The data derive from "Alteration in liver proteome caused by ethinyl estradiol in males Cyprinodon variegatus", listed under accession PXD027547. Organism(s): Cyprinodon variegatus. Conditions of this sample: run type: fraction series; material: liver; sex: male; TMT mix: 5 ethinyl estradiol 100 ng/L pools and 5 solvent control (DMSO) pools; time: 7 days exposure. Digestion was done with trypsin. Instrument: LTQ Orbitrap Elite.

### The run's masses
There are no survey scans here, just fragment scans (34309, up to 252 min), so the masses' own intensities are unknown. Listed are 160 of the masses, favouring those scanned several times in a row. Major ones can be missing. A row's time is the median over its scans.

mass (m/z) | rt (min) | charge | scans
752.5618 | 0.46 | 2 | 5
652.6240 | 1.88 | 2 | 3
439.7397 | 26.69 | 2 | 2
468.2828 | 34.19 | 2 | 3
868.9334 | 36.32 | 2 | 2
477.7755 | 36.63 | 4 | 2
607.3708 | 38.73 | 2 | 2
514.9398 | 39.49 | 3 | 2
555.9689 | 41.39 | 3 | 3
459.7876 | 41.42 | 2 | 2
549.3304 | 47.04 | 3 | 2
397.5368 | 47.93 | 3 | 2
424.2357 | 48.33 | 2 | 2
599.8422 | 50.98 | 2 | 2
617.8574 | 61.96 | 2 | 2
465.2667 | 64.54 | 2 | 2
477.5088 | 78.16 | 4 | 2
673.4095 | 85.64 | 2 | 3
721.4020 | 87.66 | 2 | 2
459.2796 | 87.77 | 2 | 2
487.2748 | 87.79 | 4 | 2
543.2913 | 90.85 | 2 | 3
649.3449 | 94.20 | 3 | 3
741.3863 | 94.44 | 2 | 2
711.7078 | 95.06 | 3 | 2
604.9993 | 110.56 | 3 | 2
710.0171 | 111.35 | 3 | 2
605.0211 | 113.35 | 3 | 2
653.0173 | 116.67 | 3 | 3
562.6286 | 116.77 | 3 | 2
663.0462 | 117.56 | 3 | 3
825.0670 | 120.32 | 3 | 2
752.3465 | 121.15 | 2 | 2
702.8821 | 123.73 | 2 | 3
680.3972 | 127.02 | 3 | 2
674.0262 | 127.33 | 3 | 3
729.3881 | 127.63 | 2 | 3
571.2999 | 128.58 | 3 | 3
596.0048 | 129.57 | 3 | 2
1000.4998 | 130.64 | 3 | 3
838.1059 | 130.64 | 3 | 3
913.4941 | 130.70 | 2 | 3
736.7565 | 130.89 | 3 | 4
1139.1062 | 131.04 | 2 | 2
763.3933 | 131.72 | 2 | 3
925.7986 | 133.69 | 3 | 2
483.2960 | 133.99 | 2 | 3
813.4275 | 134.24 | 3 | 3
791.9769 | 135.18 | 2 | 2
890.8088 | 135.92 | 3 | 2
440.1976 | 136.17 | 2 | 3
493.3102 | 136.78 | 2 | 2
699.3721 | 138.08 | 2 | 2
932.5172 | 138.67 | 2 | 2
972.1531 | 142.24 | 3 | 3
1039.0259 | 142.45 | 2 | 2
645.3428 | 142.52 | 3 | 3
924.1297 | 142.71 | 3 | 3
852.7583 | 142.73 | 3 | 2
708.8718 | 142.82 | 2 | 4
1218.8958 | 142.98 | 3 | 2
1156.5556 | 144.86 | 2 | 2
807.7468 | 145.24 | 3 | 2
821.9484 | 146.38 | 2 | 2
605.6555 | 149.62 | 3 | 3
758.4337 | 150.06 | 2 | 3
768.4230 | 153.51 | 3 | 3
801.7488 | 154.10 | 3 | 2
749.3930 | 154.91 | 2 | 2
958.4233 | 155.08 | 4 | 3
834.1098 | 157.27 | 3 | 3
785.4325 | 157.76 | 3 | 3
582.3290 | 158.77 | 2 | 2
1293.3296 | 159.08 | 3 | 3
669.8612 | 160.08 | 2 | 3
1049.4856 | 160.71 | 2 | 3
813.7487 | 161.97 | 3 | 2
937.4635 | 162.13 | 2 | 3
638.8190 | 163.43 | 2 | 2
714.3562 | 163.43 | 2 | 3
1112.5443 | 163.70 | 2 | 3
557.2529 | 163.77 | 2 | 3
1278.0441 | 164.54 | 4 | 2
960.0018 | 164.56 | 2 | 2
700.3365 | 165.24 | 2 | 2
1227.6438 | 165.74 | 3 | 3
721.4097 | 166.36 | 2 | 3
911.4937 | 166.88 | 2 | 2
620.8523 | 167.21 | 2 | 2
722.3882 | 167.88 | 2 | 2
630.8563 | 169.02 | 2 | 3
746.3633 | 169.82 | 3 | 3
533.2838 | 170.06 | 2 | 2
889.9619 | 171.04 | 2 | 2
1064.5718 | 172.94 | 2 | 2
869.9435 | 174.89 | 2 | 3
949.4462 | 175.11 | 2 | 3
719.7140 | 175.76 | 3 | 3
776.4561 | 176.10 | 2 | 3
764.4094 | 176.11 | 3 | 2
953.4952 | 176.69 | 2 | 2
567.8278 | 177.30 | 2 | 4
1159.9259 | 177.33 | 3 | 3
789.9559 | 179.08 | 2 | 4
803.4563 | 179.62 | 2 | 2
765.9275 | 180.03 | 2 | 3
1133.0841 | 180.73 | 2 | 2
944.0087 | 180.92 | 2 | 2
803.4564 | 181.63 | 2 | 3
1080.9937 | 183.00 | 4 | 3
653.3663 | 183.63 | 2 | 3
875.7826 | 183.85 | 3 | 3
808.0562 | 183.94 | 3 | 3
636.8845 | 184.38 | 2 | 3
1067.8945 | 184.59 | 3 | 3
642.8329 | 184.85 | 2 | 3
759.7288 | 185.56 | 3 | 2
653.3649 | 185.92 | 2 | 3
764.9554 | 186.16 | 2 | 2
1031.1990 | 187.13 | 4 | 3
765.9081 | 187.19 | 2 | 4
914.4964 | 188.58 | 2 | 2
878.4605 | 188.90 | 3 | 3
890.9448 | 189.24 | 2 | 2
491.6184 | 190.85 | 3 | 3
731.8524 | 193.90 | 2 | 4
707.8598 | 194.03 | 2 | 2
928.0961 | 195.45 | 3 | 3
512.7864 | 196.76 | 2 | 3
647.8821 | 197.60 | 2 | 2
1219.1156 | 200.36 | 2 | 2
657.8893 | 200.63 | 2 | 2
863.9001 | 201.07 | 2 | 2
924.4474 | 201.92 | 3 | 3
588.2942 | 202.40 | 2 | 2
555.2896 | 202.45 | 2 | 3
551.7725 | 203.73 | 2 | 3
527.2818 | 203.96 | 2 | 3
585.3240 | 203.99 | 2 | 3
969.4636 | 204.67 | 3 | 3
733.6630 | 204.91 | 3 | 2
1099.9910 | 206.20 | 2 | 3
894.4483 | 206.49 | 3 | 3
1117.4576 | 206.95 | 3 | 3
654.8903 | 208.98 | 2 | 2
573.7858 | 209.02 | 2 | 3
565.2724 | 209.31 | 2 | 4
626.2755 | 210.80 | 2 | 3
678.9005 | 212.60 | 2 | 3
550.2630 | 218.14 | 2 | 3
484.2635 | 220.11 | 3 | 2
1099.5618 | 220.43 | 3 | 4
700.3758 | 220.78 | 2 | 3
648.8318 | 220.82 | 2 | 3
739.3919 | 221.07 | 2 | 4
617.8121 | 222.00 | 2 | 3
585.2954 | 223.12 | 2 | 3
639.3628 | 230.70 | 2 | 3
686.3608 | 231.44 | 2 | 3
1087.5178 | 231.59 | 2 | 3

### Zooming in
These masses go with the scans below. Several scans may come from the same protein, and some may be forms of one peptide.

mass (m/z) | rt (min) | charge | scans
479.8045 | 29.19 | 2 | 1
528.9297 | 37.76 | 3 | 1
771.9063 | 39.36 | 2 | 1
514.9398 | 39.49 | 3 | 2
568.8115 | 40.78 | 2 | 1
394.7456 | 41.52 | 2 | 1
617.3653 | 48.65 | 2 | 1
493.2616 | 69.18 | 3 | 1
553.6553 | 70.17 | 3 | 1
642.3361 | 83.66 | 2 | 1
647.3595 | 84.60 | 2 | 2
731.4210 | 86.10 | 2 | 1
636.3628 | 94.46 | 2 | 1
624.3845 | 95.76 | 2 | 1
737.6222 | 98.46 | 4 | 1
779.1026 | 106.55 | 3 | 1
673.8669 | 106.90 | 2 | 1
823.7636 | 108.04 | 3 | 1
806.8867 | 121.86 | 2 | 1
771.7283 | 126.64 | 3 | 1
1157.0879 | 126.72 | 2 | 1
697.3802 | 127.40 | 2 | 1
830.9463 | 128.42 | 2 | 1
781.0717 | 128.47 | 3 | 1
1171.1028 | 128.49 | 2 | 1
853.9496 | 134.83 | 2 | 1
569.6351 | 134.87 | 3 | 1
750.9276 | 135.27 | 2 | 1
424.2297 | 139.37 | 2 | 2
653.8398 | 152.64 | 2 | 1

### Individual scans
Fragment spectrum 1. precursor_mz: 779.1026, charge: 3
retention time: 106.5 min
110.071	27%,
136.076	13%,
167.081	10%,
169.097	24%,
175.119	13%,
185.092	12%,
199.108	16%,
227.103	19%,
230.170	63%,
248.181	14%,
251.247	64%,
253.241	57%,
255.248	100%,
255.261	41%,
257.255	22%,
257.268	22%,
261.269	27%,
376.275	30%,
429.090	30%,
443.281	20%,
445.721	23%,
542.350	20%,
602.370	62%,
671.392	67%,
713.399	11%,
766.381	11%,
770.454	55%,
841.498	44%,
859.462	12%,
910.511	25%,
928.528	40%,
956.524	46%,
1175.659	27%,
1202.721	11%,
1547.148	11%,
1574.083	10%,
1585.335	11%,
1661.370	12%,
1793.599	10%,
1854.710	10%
Potential peptides:
- [TMT6plex]-NVVEVASPSPAVPEQPEK[TMT6plex], probability 0.99
Annotation: 230.170 intact tag, 376.275 y1+, 443.281 b2+, 542.350 b3+, 602.370 y3+, 671.392 b4+, 713.399 y4-NH3+, 770.454 b5+, 841.498 b6+, 910.511 b7-H2O+, 928.528 b7+, 956.524 y6+

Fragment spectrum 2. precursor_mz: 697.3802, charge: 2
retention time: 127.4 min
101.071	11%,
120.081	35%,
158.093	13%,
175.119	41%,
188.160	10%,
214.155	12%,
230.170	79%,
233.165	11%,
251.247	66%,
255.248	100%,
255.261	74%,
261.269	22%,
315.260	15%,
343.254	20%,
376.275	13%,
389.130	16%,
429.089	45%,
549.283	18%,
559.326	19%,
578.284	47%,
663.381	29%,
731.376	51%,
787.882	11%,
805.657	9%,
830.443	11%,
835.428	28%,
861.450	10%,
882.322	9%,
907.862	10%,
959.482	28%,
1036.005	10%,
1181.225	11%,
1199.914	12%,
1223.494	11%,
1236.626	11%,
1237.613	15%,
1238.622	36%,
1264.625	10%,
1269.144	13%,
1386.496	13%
Potential peptides:
- [TMT6plex]-LTDGDVEFLR, probability 0.99
Annotation: 120.081 immonium F, 158.093 y1-NH3+, 175.119 y1+, 230.170 intact tag, 315.260 a1+, 343.254 b1+, 389.130 internal TDGD, 559.326 b3+, 663.381 y5+, 731.376 b5+, 830.443 b6+, 835.428 y7+, 959.482 b7+

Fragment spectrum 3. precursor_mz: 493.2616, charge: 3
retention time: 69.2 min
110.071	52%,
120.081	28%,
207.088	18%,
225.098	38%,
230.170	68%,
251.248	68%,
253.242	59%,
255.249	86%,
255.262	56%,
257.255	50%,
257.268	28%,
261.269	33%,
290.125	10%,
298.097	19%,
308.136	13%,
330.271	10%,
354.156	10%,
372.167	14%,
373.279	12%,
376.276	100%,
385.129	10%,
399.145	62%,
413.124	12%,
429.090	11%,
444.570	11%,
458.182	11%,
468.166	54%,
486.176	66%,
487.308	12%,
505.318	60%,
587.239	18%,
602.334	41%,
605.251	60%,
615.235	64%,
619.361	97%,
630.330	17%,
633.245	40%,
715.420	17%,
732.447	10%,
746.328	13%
Potential peptides:
- TC[Carbamidomethyl]HSFIINEK[TMT6plex], probability 0.99
Annotation: 110.071 immonium H, 120.081 immonium F, 207.088 internal HS-H2O, 225.098 internal HS, 230.170 intact tag, 298.097 internal C[Carbamidomethyl]H, 354.156 internal HSF-H2O, 372.167 internal HSF, 376.276 y1+, 385.129 internal C[Carbamidomethyl]HS, 399.145 b3+, 458.182 a4+, 468.166 b4-H2O+, 486.176 b4+, 487.308 y2-H2O+, 505.318 y2+, 602.334 y3-NH3+, 605.251 a5+, 615.235 b5-H2O+, 619.361 y3+, 633.245 b5+, 715.420 y4-NH3+, 732.447 y4+, 746.328 b6+

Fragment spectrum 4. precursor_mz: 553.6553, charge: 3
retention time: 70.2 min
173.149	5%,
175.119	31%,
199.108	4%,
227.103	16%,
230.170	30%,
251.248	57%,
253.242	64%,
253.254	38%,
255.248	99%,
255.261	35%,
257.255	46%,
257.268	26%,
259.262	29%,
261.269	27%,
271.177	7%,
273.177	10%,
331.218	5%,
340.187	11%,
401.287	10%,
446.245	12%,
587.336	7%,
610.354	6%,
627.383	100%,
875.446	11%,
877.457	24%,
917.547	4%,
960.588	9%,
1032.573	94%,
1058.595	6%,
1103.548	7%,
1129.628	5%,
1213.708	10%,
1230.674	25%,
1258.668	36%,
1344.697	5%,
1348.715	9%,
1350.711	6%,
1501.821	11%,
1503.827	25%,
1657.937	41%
Potential peptides:
- [TMT6plex]-TDK[TMT6plex]GGDPEIIR, probability 0.99
Annotation: 175.119 y1+, 230.170 intact tag, 271.177 y2-NH3+, 331.218 b1+, 340.187 internal PEI, 401.287 y3+, 446.245 b2+, 587.336 internal DK[TMT6plex]GG, 610.354 y5-NH3+, 627.383 y5+, 917.547 b5+, 1032.573 b6+, 1129.628 b7+, 1213.708 y9+, 1230.674 a8+, 1258.668 b8+

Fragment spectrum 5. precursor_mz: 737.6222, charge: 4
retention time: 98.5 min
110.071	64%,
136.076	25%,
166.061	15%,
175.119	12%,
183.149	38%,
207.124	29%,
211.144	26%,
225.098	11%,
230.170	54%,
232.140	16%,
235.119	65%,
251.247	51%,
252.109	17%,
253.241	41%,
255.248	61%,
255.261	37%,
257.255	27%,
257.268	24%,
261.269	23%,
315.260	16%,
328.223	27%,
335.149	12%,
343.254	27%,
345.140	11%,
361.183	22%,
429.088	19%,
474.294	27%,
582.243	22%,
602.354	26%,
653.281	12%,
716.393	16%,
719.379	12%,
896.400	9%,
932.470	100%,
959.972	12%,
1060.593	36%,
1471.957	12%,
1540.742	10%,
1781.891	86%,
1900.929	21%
Potential peptides:
- [TMT6plex]-IMQNTDPHSQEYVDNLK[TMT6plex]DEGR, probability 0.99
Annotation: 110.071 immonium H, 136.076 immonium Y, 175.119 y1+, 207.124 internal PH-CO, 225.098 internal HS, 230.170 intact tag, 232.140 y2+, 235.119 internal PH, 315.260 a1+, 343.254 b1+, 345.140 internal SQE, 361.183 y3+, 474.294 b2+, 602.354 b3+, 716.393 b4+, 719.379 y10++, 932.470 b6+, 959.972 y14++, 1060.593 y7+, 1781.891 y13+, 1900.929 y14-H2O+

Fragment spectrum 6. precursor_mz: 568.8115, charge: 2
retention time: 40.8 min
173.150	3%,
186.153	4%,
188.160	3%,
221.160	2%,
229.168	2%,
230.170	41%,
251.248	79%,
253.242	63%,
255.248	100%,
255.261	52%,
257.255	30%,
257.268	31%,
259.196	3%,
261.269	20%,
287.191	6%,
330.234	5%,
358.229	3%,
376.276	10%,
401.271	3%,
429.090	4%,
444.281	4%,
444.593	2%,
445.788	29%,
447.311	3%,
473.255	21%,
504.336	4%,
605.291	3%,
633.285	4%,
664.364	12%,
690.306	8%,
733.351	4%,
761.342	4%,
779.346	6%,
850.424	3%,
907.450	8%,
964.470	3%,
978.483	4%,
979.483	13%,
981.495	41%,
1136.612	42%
Potential peptides:
- [TMT6plex]-GADC[Carbamidomethyl]GAK[TMT6plex], probability 0.90
Annotation: 230.170 intact tag, 259.196 a1+, 287.191 b1+, 330.234 a2+, 358.229 b2+, 376.276 y1+, 447.311 y2+, 473.255 b3+, 504.336 y3+, 605.291 a4+, 633.285 b4+, 664.364 y4+, 690.306 b5+, 733.351 a6+, 761.342 b6+, 850.424 y6+, 1136.612 precursor+

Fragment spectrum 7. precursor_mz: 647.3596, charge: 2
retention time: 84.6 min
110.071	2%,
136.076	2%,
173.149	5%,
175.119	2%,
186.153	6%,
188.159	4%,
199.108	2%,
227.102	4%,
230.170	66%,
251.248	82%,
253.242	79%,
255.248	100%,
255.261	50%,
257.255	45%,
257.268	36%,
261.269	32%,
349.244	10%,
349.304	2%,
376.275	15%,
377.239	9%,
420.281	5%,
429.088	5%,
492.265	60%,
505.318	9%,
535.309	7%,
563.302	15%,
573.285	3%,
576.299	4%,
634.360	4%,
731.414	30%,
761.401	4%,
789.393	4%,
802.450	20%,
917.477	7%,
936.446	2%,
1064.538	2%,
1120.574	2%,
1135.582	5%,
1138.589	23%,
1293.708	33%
Potential peptides:
- [TMT6plex]-FDAPEEK[TMT6plex], probability 0.99
Annotation: 230.170 intact tag, 349.244 a1+, 376.275 y1+, 377.239 b1+, 492.265 b2+, 505.318 y2+, 535.309 a3+, 563.302 b3+, 634.360 y3+, 731.414 y4+, 761.401 a5+, 789.393 b5+, 802.450 y5+, 917.477 y6+, 1293.708 precursor+

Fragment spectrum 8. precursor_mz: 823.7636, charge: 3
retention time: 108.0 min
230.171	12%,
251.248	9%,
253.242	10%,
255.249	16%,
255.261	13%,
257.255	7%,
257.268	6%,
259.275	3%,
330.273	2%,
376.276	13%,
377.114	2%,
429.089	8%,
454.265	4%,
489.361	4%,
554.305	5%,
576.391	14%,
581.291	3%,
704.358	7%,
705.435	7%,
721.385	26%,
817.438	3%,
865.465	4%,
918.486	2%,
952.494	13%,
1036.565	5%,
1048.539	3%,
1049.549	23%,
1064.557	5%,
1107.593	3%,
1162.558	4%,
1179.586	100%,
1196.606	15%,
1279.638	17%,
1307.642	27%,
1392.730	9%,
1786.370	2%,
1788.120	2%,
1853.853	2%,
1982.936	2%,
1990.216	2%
Potential peptides:
- [TMT6plex]-RYGDLTEDQLPSC[Carbamidomethyl]ESLK[TMT6plex], probability 0.99
Annotation: 230.171 intact tag, 376.276 y1+, 377.114 internal SC[Carbamidomethyl]E, 489.361 y2+, 576.391 y3+, 581.291 b8-H2O++, 704.358 b4-NH3+, 705.435 y4+, 721.385 b4+, 817.438 b5-NH3+, 865.465 y5+, 918.486 b6-NH3+, 952.494 y6+, 1036.565 a7+, 1049.549 y7+, 1064.557 b7+, 1162.558 b8-NH3+, 1179.586 b8+, 1307.642 b9+

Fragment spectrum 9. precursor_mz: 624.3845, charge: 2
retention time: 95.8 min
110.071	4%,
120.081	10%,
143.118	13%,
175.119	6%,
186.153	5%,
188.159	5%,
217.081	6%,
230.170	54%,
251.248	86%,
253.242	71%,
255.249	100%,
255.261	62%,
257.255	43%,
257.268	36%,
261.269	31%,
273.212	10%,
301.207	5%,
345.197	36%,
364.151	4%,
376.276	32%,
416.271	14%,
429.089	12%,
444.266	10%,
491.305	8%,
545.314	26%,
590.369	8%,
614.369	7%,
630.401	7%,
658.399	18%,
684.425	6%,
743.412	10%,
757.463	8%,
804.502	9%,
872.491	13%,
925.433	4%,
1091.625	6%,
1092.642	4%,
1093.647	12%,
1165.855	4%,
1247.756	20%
Potential peptides:
- [TMT6plex]-DVTLVDK[TMT6plex], probability 0.90
Annotation: 230.170 intact tag, 345.197 b1+, 376.276 y1+, 416.271 a2+, 444.266 b2+, 491.305 y2+, 545.314 b3+, 590.369 y3+, 630.401 a4+, 658.399 b4+, 757.463 b5+, 804.502 y5+, 872.491 b6+, 1247.756 precursor+

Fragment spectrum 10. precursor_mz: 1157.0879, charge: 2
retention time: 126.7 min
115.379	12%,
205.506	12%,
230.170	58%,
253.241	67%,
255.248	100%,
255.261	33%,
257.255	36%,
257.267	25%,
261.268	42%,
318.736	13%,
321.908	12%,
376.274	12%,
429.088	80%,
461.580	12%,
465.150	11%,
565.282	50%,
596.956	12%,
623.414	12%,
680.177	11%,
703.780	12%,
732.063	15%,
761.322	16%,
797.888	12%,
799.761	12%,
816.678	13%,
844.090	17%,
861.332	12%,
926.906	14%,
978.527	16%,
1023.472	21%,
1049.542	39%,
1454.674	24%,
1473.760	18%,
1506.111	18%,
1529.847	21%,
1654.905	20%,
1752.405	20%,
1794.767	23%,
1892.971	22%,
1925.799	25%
Compared with scan 8, this peptide measures about 156.11 Da lighter. The peaks in common include that scan's y1+ and y7+. Shifted by that mass: that scan's b4+ to 565.282 (b3+ here), b8+ to 1023.472 (b7+ here).
Potential peptides:
- [TMT6plex]-YGDLTEDQLPSC[Carbamidomethyl]ESLK[TMT6plex], probability 0.90
Annotation: 230.170 intact tag, 376.274 y1+, 565.282 b3+, 1023.472 b7+, 1049.542 y7+

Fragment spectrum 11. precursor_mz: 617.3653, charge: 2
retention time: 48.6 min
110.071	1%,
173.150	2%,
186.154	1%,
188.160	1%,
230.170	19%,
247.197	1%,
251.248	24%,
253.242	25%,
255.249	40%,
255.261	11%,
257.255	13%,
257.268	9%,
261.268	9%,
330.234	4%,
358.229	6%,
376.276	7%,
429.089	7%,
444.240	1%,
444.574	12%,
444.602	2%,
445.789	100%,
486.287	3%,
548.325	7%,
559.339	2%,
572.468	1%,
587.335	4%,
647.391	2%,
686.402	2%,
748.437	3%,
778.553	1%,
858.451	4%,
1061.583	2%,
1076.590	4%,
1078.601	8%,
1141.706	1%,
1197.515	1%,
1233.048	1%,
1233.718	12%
Potential peptides:
- [TMT6plex]-QQTVGDK[TMT6plex], probability 0.90
Annotation: 230.170 intact tag, 330.234 a1+, 358.229 b1+, 376.276 y1+, 486.287 b2+, 548.325 y3+, 559.339 a3+, 587.335 b3+, 647.391 y4+, 686.402 b4+, 748.437 y5+, 858.451 b6+, 1233.718 precursor+

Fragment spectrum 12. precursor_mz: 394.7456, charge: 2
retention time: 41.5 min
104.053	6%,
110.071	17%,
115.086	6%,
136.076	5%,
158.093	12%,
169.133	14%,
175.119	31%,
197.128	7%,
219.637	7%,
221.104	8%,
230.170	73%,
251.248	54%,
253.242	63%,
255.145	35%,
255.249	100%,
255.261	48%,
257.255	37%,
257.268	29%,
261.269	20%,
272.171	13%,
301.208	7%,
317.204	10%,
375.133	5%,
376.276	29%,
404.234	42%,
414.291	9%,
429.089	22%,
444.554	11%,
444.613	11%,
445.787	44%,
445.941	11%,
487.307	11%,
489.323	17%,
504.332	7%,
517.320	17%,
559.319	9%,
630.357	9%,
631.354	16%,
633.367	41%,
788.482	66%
Potential peptides: no reliable match

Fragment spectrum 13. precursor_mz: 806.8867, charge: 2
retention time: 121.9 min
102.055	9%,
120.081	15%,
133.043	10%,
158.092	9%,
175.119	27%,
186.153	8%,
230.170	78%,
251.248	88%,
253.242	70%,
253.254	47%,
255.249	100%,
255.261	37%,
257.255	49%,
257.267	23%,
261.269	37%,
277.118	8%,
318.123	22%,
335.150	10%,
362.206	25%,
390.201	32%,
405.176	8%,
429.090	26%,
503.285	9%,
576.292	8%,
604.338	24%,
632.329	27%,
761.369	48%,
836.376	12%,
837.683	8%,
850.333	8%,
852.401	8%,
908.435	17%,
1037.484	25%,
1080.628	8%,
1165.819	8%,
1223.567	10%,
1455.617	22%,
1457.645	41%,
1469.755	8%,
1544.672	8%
Potential peptides:
- [TMT6plex]-C[Carbamidomethyl]LEEFEQLC[Carbamidomethyl]R, probability 0.99
Annotation: 102.055 immonium E, 120.081 immonium F, 133.043 immonium C(cam), 158.092 y1-NH3+, 175.119 y1+, 230.170 intact tag, 318.123 y2-NH3+, 335.150 y2+, 362.206 a1+, 390.201 b1+, 405.176 internal FEQ, 503.285 b2+, 576.292 y4+, 604.338 a3+, 632.329 b3+, 761.369 b4+, 852.401 y6+, 908.435 b5+, 1037.484 b6+, 1223.567 y9+

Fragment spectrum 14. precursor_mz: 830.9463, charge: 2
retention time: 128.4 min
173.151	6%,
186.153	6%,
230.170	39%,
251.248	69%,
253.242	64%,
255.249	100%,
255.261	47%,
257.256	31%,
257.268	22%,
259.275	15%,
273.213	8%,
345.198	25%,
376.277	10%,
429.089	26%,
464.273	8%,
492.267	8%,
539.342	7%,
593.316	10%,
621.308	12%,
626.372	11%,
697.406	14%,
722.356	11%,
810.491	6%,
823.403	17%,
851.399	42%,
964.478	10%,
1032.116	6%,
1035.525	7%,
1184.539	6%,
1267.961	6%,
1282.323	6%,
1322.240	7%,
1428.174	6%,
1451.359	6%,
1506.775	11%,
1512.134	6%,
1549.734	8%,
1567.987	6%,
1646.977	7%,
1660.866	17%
Potential peptides:
- [TMT6plex]-DFETEIASYK[TMT6plex], probability 0.99
Annotation: 230.170 intact tag, 345.198 b1+, 376.277 y1+, 464.273 a2+, 492.267 b2+, 539.342 y2+, 593.316 a3+, 621.308 b3+, 626.372 y3+, 697.406 y4+, 722.356 b4+, 810.491 y5+, 823.403 a5+, 851.399 b5+, 964.478 b6+, 1035.525 b7+

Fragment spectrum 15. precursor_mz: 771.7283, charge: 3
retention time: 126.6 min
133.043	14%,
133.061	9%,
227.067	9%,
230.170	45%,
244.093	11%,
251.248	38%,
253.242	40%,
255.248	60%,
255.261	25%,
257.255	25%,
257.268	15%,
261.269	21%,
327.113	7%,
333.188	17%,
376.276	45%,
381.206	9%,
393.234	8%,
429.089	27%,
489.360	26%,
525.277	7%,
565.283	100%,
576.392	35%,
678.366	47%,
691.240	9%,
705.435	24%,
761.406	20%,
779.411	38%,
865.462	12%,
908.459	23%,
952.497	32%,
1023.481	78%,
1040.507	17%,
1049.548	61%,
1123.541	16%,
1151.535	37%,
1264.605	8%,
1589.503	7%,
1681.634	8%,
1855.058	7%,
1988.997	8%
Same neutral mass as scan 10, in a different charge state and at about the same time. Recurring here: scan 10's b3+, b7+, y1+ and y7+.
Potential peptides:
- [TMT6plex]-YGDLTEDQLPSC[Carbamidomethyl]ESLK[TMT6plex], probability 0.99
Annotation: 133.043 immonium C(cam), 230.170 intact tag, 244.093 internal DQ, 376.276 y1+, 393.234 b1+, 489.360 y2+, 525.277 y7++, 565.283 b3+, 576.392 y3+, 678.366 b4+, 705.435 y4+, 761.406 b5-H2O+, 779.411 b5+, 865.462 y5+, 908.459 b6+, 952.497 y6+, 1023.481 b7+, 1049.548 y7+, 1123.541 a8+, 1151.535 b8+

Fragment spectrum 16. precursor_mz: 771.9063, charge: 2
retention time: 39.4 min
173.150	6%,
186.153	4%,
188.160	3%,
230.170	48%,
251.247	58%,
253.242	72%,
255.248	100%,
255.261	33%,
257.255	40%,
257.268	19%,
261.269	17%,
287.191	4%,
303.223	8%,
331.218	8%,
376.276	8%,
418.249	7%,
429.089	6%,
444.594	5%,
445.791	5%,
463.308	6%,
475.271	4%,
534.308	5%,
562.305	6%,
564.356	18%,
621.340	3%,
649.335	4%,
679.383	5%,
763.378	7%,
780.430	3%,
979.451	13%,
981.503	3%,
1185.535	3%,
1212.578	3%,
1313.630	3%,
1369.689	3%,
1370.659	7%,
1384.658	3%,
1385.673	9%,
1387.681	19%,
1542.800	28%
Potential peptides:
- [TMT6plex]-TSGSSNTDTSK[TMT6plex], probability 0.99
Annotation: 230.170 intact tag, 303.223 a1+, 331.218 b1+, 376.276 y1+, 418.249 b2+, 463.308 y2+, 475.271 b3+, 534.308 a4+, 562.305 b4+, 564.356 y3+, 621.340 a5+, 649.335 b5+, 679.383 y4+, 763.378 b6+, 780.430 y5+, 979.451 b8+, 981.503 y7+, 1542.800 precursor+

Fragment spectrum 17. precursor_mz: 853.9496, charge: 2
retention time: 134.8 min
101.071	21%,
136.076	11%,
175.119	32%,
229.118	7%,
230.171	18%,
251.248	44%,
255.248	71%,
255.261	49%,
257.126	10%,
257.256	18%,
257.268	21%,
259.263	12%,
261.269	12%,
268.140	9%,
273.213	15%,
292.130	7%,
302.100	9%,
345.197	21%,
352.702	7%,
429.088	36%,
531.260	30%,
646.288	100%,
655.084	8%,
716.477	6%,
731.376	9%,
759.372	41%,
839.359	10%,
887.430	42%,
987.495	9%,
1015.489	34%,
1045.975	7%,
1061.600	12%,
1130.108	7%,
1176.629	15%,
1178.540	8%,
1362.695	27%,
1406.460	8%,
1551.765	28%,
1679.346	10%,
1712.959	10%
Potential peptides:
- [TMT6plex]-DADDIQQYLLQR, probability 0.99
Annotation: 101.071 immonium Q, 136.076 immonium Y, 175.119 y1+, 229.118 internal DI, 230.171 intact tag, 257.126 internal QQ, 292.130 internal QY, 302.100 internal ADD, 345.197 b1+, 531.260 b3+, 646.288 b4+, 731.376 a5+, 759.372 b5+, 887.430 b6+, 987.495 a7+, 1015.489 b7+, 1061.600 y8+, 1176.629 y9+, 1178.540 b8+, 1362.695 y11+

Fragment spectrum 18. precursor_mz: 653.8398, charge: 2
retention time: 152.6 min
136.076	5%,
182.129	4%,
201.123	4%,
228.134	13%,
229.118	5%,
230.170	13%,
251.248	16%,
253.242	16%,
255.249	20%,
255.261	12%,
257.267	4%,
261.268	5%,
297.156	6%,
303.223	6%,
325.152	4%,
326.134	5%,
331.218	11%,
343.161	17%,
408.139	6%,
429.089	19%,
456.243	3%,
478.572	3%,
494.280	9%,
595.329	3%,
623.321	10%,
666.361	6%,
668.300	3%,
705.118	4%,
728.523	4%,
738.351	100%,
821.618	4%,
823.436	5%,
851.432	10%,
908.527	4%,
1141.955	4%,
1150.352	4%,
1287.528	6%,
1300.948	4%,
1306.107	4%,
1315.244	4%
Potential peptides:
- [TMT6plex]-THDETYRR, probability 0.50
- other, probability 0.50
Annotation: 136.076 immonium Y, 230.170 intact tag, 303.223 a1+, 331.218 b1+, 494.280 y3+, 595.329 y4+

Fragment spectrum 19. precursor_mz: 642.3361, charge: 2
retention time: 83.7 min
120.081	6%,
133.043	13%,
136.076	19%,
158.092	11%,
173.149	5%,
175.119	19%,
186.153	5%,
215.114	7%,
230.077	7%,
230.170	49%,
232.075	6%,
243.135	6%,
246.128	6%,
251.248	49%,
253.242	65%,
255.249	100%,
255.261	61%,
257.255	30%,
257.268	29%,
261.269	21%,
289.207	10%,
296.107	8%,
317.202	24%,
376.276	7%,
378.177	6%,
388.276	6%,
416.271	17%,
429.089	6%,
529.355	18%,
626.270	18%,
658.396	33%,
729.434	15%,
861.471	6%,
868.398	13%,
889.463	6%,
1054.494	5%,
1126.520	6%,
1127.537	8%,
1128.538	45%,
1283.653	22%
Potential peptides:
- [TMT6plex]-SVLEAC[Carbamidomethyl]YGR, probability 0.99
Annotation: 133.043 immonium C(cam), 136.076 immonium Y, 158.092 y1-NH3+, 175.119 y1+, 215.114 y2-NH3+, 230.170 intact tag, 289.207 a1+, 317.202 b1+, 378.177 y3-NH3+, 388.276 a2+, 416.271 b2+, 529.355 b3+, 626.270 y5+, 658.396 b4+, 729.434 b5+, 861.471 a6+, 868.398 y7+, 889.463 b6+, 1283.653 precursor+

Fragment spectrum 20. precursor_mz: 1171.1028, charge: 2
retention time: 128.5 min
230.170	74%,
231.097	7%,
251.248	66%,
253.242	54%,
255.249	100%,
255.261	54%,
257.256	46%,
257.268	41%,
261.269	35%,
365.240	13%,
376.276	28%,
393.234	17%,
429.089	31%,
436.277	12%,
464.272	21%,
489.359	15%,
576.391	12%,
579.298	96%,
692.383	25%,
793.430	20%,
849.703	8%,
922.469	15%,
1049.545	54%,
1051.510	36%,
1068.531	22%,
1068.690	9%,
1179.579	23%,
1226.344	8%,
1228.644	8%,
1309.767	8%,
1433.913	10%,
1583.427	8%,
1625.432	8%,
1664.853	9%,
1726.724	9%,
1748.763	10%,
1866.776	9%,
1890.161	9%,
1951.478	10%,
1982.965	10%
Potential peptides:
- [TMT6plex]-YADLTEEQLPSC[Carbamidomethyl]ESLK[TMT6plex], probability 0.99
Annotation: 230.170 intact tag, 365.240 a1+, 376.276 y1+, 393.234 b1+, 436.277 a2+, 464.272 b2+, 489.359 y2+, 576.391 y3+, 579.298 b3+, 692.383 b4+, 793.430 b5+, 922.469 b6+, 1049.545 y7+, 1051.510 b7+, 1179.579 b8+

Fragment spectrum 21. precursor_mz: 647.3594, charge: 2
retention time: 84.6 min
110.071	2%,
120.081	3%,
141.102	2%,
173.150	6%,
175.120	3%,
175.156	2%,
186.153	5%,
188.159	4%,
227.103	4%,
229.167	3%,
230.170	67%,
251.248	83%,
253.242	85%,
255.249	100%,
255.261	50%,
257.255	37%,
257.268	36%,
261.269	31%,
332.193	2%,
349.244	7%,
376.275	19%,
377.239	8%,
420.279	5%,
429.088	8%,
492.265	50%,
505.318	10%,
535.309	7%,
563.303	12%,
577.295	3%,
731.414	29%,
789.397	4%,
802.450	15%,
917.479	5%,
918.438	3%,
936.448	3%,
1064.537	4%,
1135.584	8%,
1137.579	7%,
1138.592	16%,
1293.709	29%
The same precursor as scan 7 and at about the same time. The peaks in common include scan 7's b2+, b3+, b5+, y1+, y2+, y4+, y5+ and y6+.
Potential peptides:
- [TMT6plex]-FDAPEEK[TMT6plex], probability 0.99
Annotation: 120.081 immonium F, 230.170 intact tag, 349.244 a1+, 376.275 y1+, 377.239 b1+, 492.265 b2+, 505.318 y2+, 535.309 a3+, 563.303 b3+, 731.414 y4+, 789.397 b5+, 802.450 y5+, 917.479 y6+, 918.438 b6+, 1293.709 precursor+

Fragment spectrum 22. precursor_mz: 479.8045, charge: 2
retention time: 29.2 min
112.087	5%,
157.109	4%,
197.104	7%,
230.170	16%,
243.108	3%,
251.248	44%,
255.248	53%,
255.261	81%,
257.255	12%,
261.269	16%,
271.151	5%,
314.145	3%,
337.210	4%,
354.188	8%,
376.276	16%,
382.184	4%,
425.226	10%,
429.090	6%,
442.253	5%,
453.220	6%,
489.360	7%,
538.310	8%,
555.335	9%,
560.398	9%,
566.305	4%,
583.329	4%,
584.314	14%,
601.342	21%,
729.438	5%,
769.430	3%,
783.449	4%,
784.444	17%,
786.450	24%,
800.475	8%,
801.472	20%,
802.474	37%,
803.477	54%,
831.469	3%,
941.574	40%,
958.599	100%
Potential peptides:
- RGGQALK[TMT6plex], probability 0.70
- other, probability 0.30
Annotation: 112.087 immonium R-NH3, 197.104 b2-NH3+, 230.170 intact tag, 271.151 b3+, 376.276 y1+, 382.184 b4-NH3+, 453.220 b5-NH3+, 489.360 y2+, 555.335 a6+, 560.398 y3+, 566.305 b6-NH3+, 583.329 b6+, 958.599 precursor+

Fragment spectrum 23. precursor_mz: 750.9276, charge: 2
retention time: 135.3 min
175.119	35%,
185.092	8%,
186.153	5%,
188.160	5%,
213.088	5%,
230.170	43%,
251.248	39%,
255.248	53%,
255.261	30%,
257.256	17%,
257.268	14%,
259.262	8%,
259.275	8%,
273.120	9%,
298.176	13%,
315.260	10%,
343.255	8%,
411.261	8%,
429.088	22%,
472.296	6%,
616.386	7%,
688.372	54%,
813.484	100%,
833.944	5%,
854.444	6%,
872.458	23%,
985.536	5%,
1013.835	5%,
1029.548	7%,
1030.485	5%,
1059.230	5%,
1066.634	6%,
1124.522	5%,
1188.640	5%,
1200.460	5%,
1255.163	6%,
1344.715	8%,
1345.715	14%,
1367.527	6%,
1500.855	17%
Potential peptides:
- [TMT6plex]-LETDPSILLDR, probability 0.99
Annotation: 175.119 y1+, 185.092 internal PS, 213.088 internal DP, 230.170 intact tag, 273.120 y2-NH3+, 298.176 internal PSI, 315.260 a1+, 343.255 b1+, 411.261 internal PSIL, 472.296 b2+, 688.372 b4+, 813.484 y7+, 854.444 b6-H2O+, 872.458 b6+, 985.536 b7+, 1029.548 y9+, 1500.855 precursor+

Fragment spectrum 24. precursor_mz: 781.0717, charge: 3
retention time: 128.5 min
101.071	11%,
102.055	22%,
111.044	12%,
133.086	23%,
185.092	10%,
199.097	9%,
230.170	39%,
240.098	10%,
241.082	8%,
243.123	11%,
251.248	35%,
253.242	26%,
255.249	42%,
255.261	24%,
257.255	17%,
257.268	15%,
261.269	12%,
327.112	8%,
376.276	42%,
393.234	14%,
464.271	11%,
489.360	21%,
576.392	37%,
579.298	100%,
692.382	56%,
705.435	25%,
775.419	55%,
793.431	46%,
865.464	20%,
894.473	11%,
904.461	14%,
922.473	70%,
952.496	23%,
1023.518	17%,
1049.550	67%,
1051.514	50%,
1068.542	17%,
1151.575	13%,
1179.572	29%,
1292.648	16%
Same neutral mass as scan 20, at another charge and at about the same time. The peaks in common include scan 20's b5+, b6+, b7+, b8+, y1+, y2+, y3+ and y7+.
Potential peptides:
- [TMT6plex]-YADLTEEQLPSC[Carbamidomethyl]ESLK[TMT6plex], probability 0.99
Annotation: 101.071 immonium Q, 102.055 immonium E, 185.092 internal PS, 230.170 intact tag, 376.276 y1+, 393.234 b1+, 464.271 b2+, 489.360 y2+, 576.392 y3+, 579.298 b3+, 692.382 b4+, 705.435 y4+, 775.419 b5-H2O+, 793.431 b5+, 865.464 y5+, 894.473 a6+, 904.461 b6-H2O+, 922.473 b6+, 952.496 y6+, 1023.518 a7+, 1049.550 y7+, 1051.514 b7+, 1151.575 a8+, 1179.572 b8+, 1292.648 b9+

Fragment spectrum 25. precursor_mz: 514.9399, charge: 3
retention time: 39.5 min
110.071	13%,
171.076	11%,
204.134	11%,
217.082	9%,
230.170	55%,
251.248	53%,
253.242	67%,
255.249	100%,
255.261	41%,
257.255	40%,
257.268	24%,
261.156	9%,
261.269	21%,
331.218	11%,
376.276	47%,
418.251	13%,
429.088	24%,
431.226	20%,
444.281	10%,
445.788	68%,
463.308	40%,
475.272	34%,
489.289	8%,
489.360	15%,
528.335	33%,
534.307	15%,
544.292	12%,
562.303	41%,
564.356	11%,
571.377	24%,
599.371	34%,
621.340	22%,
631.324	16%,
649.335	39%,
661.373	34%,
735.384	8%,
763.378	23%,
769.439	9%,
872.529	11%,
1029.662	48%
Same neutral mass as scan 16, at another charge and at about the same time. Recurring here: that scan's b2+, b3+, b4+, b5+, b6+, y1+, y2+ and y3+.
Potential peptides:
- [TMT6plex]-TSGSSNTDTSK[TMT6plex], probability 0.99
Annotation: 230.170 intact tag, 331.218 b1+, 376.276 y1+, 418.251 b2+, 463.308 y2+, 475.272 b3+, 534.307 a4+, 544.292 b4-H2O+, 562.303 b4+, 564.356 y3+, 621.340 a5+, 631.324 b5-H2O+, 649.335 b5+, 661.373 y4-H2O+, 735.384 a6+, 763.378 b6+

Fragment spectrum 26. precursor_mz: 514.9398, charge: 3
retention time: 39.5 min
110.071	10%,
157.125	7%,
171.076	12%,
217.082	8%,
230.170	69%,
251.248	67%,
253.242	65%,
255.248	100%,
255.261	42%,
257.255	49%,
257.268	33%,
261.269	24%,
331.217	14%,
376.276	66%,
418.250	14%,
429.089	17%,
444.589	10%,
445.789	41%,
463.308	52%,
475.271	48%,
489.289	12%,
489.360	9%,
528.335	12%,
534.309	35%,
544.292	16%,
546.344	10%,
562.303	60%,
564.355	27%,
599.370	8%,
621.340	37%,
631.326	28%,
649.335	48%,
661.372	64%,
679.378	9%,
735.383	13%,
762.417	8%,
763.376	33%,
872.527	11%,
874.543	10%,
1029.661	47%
The same precursor as scan 25 and at about the same time. The peaks in common include that scan's b2+, b3+, b4+, b5+, b6+, y1+, y2+ and y3+.
Potential peptides:
- [TMT6plex]-TSGSSNTDTSK[TMT6plex], probability 0.99
Annotation: 230.170 intact tag, 331.217 b1+, 376.276 y1+, 418.250 b2+, 463.308 y2+, 475.271 b3+, 534.309 a4+, 544.292 b4-H2O+, 546.344 y3-H2O+, 562.303 b4+, 564.355 y3+, 621.340 a5+, 631.326 b5-H2O+, 649.335 b5+, 661.372 y4-H2O+, 679.378 y4+, 735.383 a6+, 762.417 y5-H2O+, 763.376 b6+

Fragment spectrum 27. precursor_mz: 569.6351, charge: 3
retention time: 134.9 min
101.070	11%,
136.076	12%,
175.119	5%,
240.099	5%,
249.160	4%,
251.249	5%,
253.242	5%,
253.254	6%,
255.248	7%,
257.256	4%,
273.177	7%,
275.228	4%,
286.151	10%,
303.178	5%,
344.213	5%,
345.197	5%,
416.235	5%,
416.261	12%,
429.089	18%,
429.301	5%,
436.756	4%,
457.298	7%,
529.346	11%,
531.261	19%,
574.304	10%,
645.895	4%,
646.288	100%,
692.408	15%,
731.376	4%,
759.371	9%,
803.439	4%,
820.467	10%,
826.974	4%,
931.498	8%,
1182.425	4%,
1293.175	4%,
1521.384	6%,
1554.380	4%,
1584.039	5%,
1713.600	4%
The same neutral mass as scan 17, in a different charge state and at about the same time. Recurring here: that scan's b1+, b3+, b4+, b5+ and y1+.
Potential peptides:
- [TMT6plex]-DADDIQQYLLQR, probability 0.99
Annotation: 101.070 immonium Q, 136.076 immonium Y, 175.119 y1+, 286.151 y2-NH3+, 303.178 y2+, 345.197 b1+, 416.235 b2+, 416.261 y3+, 529.346 y4+, 531.261 b3+, 646.288 b4+, 692.408 y5+, 731.376 a5+, 759.371 b5+, 803.439 y6-NH3+, 820.467 y6+, 931.498 y7-NH3+

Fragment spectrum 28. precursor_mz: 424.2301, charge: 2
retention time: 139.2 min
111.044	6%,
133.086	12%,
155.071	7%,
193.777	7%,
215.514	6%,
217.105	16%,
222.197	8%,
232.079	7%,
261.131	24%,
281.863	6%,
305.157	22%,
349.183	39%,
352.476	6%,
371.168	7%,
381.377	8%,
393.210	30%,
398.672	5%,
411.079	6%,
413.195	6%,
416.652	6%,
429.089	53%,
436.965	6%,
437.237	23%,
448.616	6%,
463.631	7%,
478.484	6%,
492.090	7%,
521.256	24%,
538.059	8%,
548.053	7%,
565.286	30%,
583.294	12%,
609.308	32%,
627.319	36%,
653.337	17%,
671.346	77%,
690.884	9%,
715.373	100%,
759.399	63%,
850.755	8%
Potential peptides: no reliable match

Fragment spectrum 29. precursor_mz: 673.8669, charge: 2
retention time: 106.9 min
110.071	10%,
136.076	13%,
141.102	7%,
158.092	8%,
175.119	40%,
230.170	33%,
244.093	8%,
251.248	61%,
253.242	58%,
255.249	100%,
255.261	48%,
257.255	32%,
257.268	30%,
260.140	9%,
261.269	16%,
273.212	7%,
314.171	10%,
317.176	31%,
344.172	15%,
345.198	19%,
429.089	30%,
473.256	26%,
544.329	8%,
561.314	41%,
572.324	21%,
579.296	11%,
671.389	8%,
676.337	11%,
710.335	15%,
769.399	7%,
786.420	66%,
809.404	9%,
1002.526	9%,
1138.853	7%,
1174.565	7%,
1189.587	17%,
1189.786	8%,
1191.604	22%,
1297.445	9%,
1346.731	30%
Potential peptides:
- [TMT6plex]-DQVVDVTWR, probability 0.99
Annotation: 158.092 y1-NH3+, 175.119 y1+, 230.170 intact tag, 314.171 internal VVD, 344.172 y2-NH3+, 345.198 b1+, 473.256 b2+, 544.329 a3+, 561.314 y4+, 572.324 b3+, 671.389 b4+, 676.337 y5+, 769.399 b5-NH3+, 786.420 b5+, 1002.526 y8+, 1346.731 precursor+

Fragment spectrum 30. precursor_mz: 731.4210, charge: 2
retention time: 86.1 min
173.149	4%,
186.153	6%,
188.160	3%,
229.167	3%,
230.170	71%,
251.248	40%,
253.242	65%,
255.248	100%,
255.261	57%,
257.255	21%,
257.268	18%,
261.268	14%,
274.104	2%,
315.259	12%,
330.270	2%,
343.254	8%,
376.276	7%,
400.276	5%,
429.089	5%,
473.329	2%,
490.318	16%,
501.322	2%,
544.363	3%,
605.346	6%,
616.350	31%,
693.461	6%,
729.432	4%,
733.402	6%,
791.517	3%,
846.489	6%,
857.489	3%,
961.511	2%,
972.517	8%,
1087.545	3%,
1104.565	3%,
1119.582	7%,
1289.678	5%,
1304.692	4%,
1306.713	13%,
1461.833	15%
Potential peptides:
- [TMT6plex]-IGTDIQDNK[TMT6plex], probability 0.99
Annotation: 230.170 intact tag, 274.104 internal GTD, 315.259 a1+, 343.254 b1+, 376.276 y1+, 400.276 b2+, 473.329 a3+, 490.318 y2+, 501.322 b3+, 605.346 y3+, 616.350 b4+, 729.432 b5+, 733.402 y4+, 846.489 y5+, 857.489 b6+, 961.511 y6+, 972.517 b7+, 1119.582 y8+, 1461.833 precursor+

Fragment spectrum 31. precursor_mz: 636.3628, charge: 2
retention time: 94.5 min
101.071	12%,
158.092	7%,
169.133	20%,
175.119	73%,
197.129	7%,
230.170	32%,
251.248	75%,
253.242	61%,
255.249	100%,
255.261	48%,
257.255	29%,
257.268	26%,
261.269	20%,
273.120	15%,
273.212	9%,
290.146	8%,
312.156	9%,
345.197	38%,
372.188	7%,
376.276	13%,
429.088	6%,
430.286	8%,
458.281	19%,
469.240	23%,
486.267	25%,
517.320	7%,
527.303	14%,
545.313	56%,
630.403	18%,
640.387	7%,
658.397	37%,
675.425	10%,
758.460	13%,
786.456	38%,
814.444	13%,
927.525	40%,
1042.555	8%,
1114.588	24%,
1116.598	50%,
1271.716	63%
Potential peptides:
- [TMT6plex]-DLSLQPVDR, probability 0.99
Annotation: 101.071 immonium Q, 158.092 y1-NH3+, 169.133 internal PV-CO, 175.119 y1+, 197.129 internal PV, 230.170 intact tag, 273.120 y2-NH3+, 290.146 y2+, 312.156 internal PVD, 345.197 b1+, 372.188 y3-NH3+, 430.286 a2+, 458.281 b2+, 469.240 y4-NH3+, 486.267 y4+, 517.320 a3+, 527.303 b3-H2O+, 545.313 b3+, 630.403 a4+, 640.387 b4-H2O+, 658.397 b4+, 758.460 a5+, 786.456 b5+, 814.444 y7+, 927.525 y8+, 1271.716 precursor+

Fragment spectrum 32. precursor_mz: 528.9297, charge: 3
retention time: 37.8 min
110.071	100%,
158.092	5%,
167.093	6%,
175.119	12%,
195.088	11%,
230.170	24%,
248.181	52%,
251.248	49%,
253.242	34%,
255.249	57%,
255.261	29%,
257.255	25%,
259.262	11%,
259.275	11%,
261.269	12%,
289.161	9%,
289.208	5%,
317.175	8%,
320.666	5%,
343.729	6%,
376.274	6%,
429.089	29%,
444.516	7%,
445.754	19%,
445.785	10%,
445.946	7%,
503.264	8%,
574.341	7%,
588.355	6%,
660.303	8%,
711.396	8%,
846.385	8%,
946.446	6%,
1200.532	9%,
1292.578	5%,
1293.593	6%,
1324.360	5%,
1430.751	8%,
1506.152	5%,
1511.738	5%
Potential peptides:
- [TMT6plex]-HGESVWNQENR, probability 0.99
Annotation: 110.071 immonium H, 158.092 y1-NH3+, 175.119 y1+, 230.170 intact tag, 289.161 y2+, 320.666 b4++, 660.303 y5+, 846.385 y6+, 1200.532 y10-H2O+

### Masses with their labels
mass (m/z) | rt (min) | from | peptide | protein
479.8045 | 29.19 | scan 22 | RGGQALK[TMT6plex] (uncertain) | Phosphoglycerate mutase (A0A3Q2FZI5), if the peptide is right
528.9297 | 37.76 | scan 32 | [TMT6plex]-HGESVWNQENR | Phosphoglycerate mutase (A0A3Q2FZI5)
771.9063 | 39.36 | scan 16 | [TMT6plex]-TSGSSNTDTSK[TMT6plex] | Non-selective voltage-gated ion channel VDAC2 (A0A3Q2FYY3)
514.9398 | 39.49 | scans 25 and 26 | [TMT6plex]-TSGSSNTDTSK[TMT6plex] | Non-selective voltage-gated ion channel VDAC2 (A0A3Q2FYY3)
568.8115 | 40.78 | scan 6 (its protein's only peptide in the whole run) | [TMT6plex]-GADC[Carbamidomethyl]GAK[TMT6plex] | UDP-N-acetylglucosamine pyrophosphorylase 1 (A0A3Q2FRL6) (rests on one peptide)
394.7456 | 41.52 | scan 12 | not assigned | -
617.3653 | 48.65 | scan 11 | [TMT6plex]-QQTVGDK[TMT6plex] | Ubiquitin carboxyl-terminal hydrolase (A0A3Q2DKT5)
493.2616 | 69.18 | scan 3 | TC[Carbamidomethyl]HSFIINEK[TMT6plex] | EIF3C
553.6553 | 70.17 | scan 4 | [TMT6plex]-TDK[TMT6plex]GGDPEIIR | Serine--tRNA ligase, cytoplasmic (A0A3Q2ECX2)
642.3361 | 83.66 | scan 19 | [TMT6plex]-SVLEAC[Carbamidomethyl]YGR | Farnesyl pyrophosphate synthase (A0A3Q2DIQ9)
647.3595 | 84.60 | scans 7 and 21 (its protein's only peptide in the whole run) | [TMT6plex]-FDAPEEK[TMT6plex] | Succinate dehydrogenase assembly factor 4, mitochondrial (A0A3Q2EA26) (rests on one peptide)
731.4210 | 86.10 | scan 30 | [TMT6plex]-IGTDIQDNK[TMT6plex] | Farnesyl pyrophosphate synthase (A0A3Q2DIQ9)
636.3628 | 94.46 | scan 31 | [TMT6plex]-DLSLQPVDR | Aminopeptidase (A0A3Q2E5U5)
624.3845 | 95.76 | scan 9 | [TMT6plex]-DVTLVDK[TMT6plex] | Serine--tRNA ligase, cytoplasmic (A0A3Q2ECX2)
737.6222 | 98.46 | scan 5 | [TMT6plex]-IMQNTDPHSQEYVDNLK[TMT6plex]DEGR | EIF3C
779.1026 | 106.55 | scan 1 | [TMT6plex]-NVVEVASPSPAVPEQPEK[TMT6plex] | Ubiquitin carboxyl-terminal hydrolase (A0A3Q2DKT5)
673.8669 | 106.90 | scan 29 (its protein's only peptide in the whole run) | [TMT6plex]-DQVVDVTWR | Peptide-N(4)-(N-acetyl-beta-glucosaminyl)asparagine amidase (A0A3Q2CPZ5) (rests on one peptide)
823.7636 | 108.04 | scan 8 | [TMT6plex]-RYGDLTEDQLPSC[Carbamidomethyl]ESLK[TMT6plex] | Phosphoglycerate mutase (A0A3Q2FZI5)
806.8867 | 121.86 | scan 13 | [TMT6plex]-C[Carbamidomethyl]LEEFEQLC[Carbamidomethyl]R | EIF3C
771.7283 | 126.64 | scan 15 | [TMT6plex]-YGDLTEDQLPSC[Carbamidomethyl]ESLK[TMT6plex] | Phosphoglycerate mutase (A0A3Q2FZI5)
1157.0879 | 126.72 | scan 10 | [TMT6plex]-YGDLTEDQLPSC[Carbamidomethyl]ESLK[TMT6plex] | Phosphoglycerate mutase (A0A3Q2FZI5)
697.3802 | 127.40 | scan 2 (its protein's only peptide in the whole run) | [TMT6plex]-LTDGDVEFLR | Nicotinate phosphoribosyltransferase (A0A3Q2D7Q4) (rests on one peptide)
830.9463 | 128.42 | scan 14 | [TMT6plex]-DFETEIASYK[TMT6plex] | EIF3C
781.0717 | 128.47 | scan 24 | [TMT6plex]-YADLTEEQLPSC[Carbamidomethyl]ESLK[TMT6plex] | a variant or close relative of Phosphoglycerate mutase (A0A3Q2FZI5)
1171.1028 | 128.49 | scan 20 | [TMT6plex]-YADLTEEQLPSC[Carbamidomethyl]ESLK[TMT6plex] | a variant or close relative of Phosphoglycerate mutase (A0A3Q2FZI5)
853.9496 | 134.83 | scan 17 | [TMT6plex]-DADDIQQYLLQR | Aminopeptidase (A0A3Q2E5U5)
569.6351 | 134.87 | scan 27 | [TMT6plex]-DADDIQQYLLQR | Aminopeptidase (A0A3Q2E5U5)
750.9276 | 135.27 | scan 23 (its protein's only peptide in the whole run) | [TMT6plex]-LETDPSILLDR | Phosphopantothenate--cysteine ligase (A0A3Q2E4Z5) (rests on one peptide)
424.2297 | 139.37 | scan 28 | not assigned | -
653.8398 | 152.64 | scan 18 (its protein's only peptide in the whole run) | [TMT6plex]-THDETYRR (uncertain) | non-specific serine/threonine protein kinase (A0A3Q2E069), if the peptide is right (rests on one peptide)

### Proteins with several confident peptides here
- Scans 1 and 11: 2 peptides of Ubiquitin carboxyl-terminal hydrolase (A0A3Q2DKT5). These scans cover residues 437-454 and 561-567 of its 877 residues.
- Scans 3, 5, 13 and 14: 4 peptides of Eukaryotic translation initiation factor 3 subunit C (EIF3C, A0A3Q2DS51). These scans cover residues 78-87, 150-159, 459-479 and 751-760 of its 927 residues.
- Scans 4 and 9: 2 peptides of Serine--tRNA ligase, cytoplasmic (A0A3Q2ECX2). These scans cover residues 10-20 and 29-35 of its 512 residues.
- Scans 8, 10, 15, 20, 24 and 32: 4 peptides of Phosphoglycerate mutase (A0A3Q2FZI5) or of its close relatives. Scan 22 may belong here too.
- Scans 17, 27 and 31: 2 peptides of Aminopeptidase (A0A3Q2E5U5). These scans cover residues 622-630 and 916-927 of its 932 residues.
- Scans 19 and 30: 2 peptides of Farnesyl pyrophosphate synthase (A0A3Q2DIQ9). These scans cover residues 272-280 and 298-306 of its 367 residues.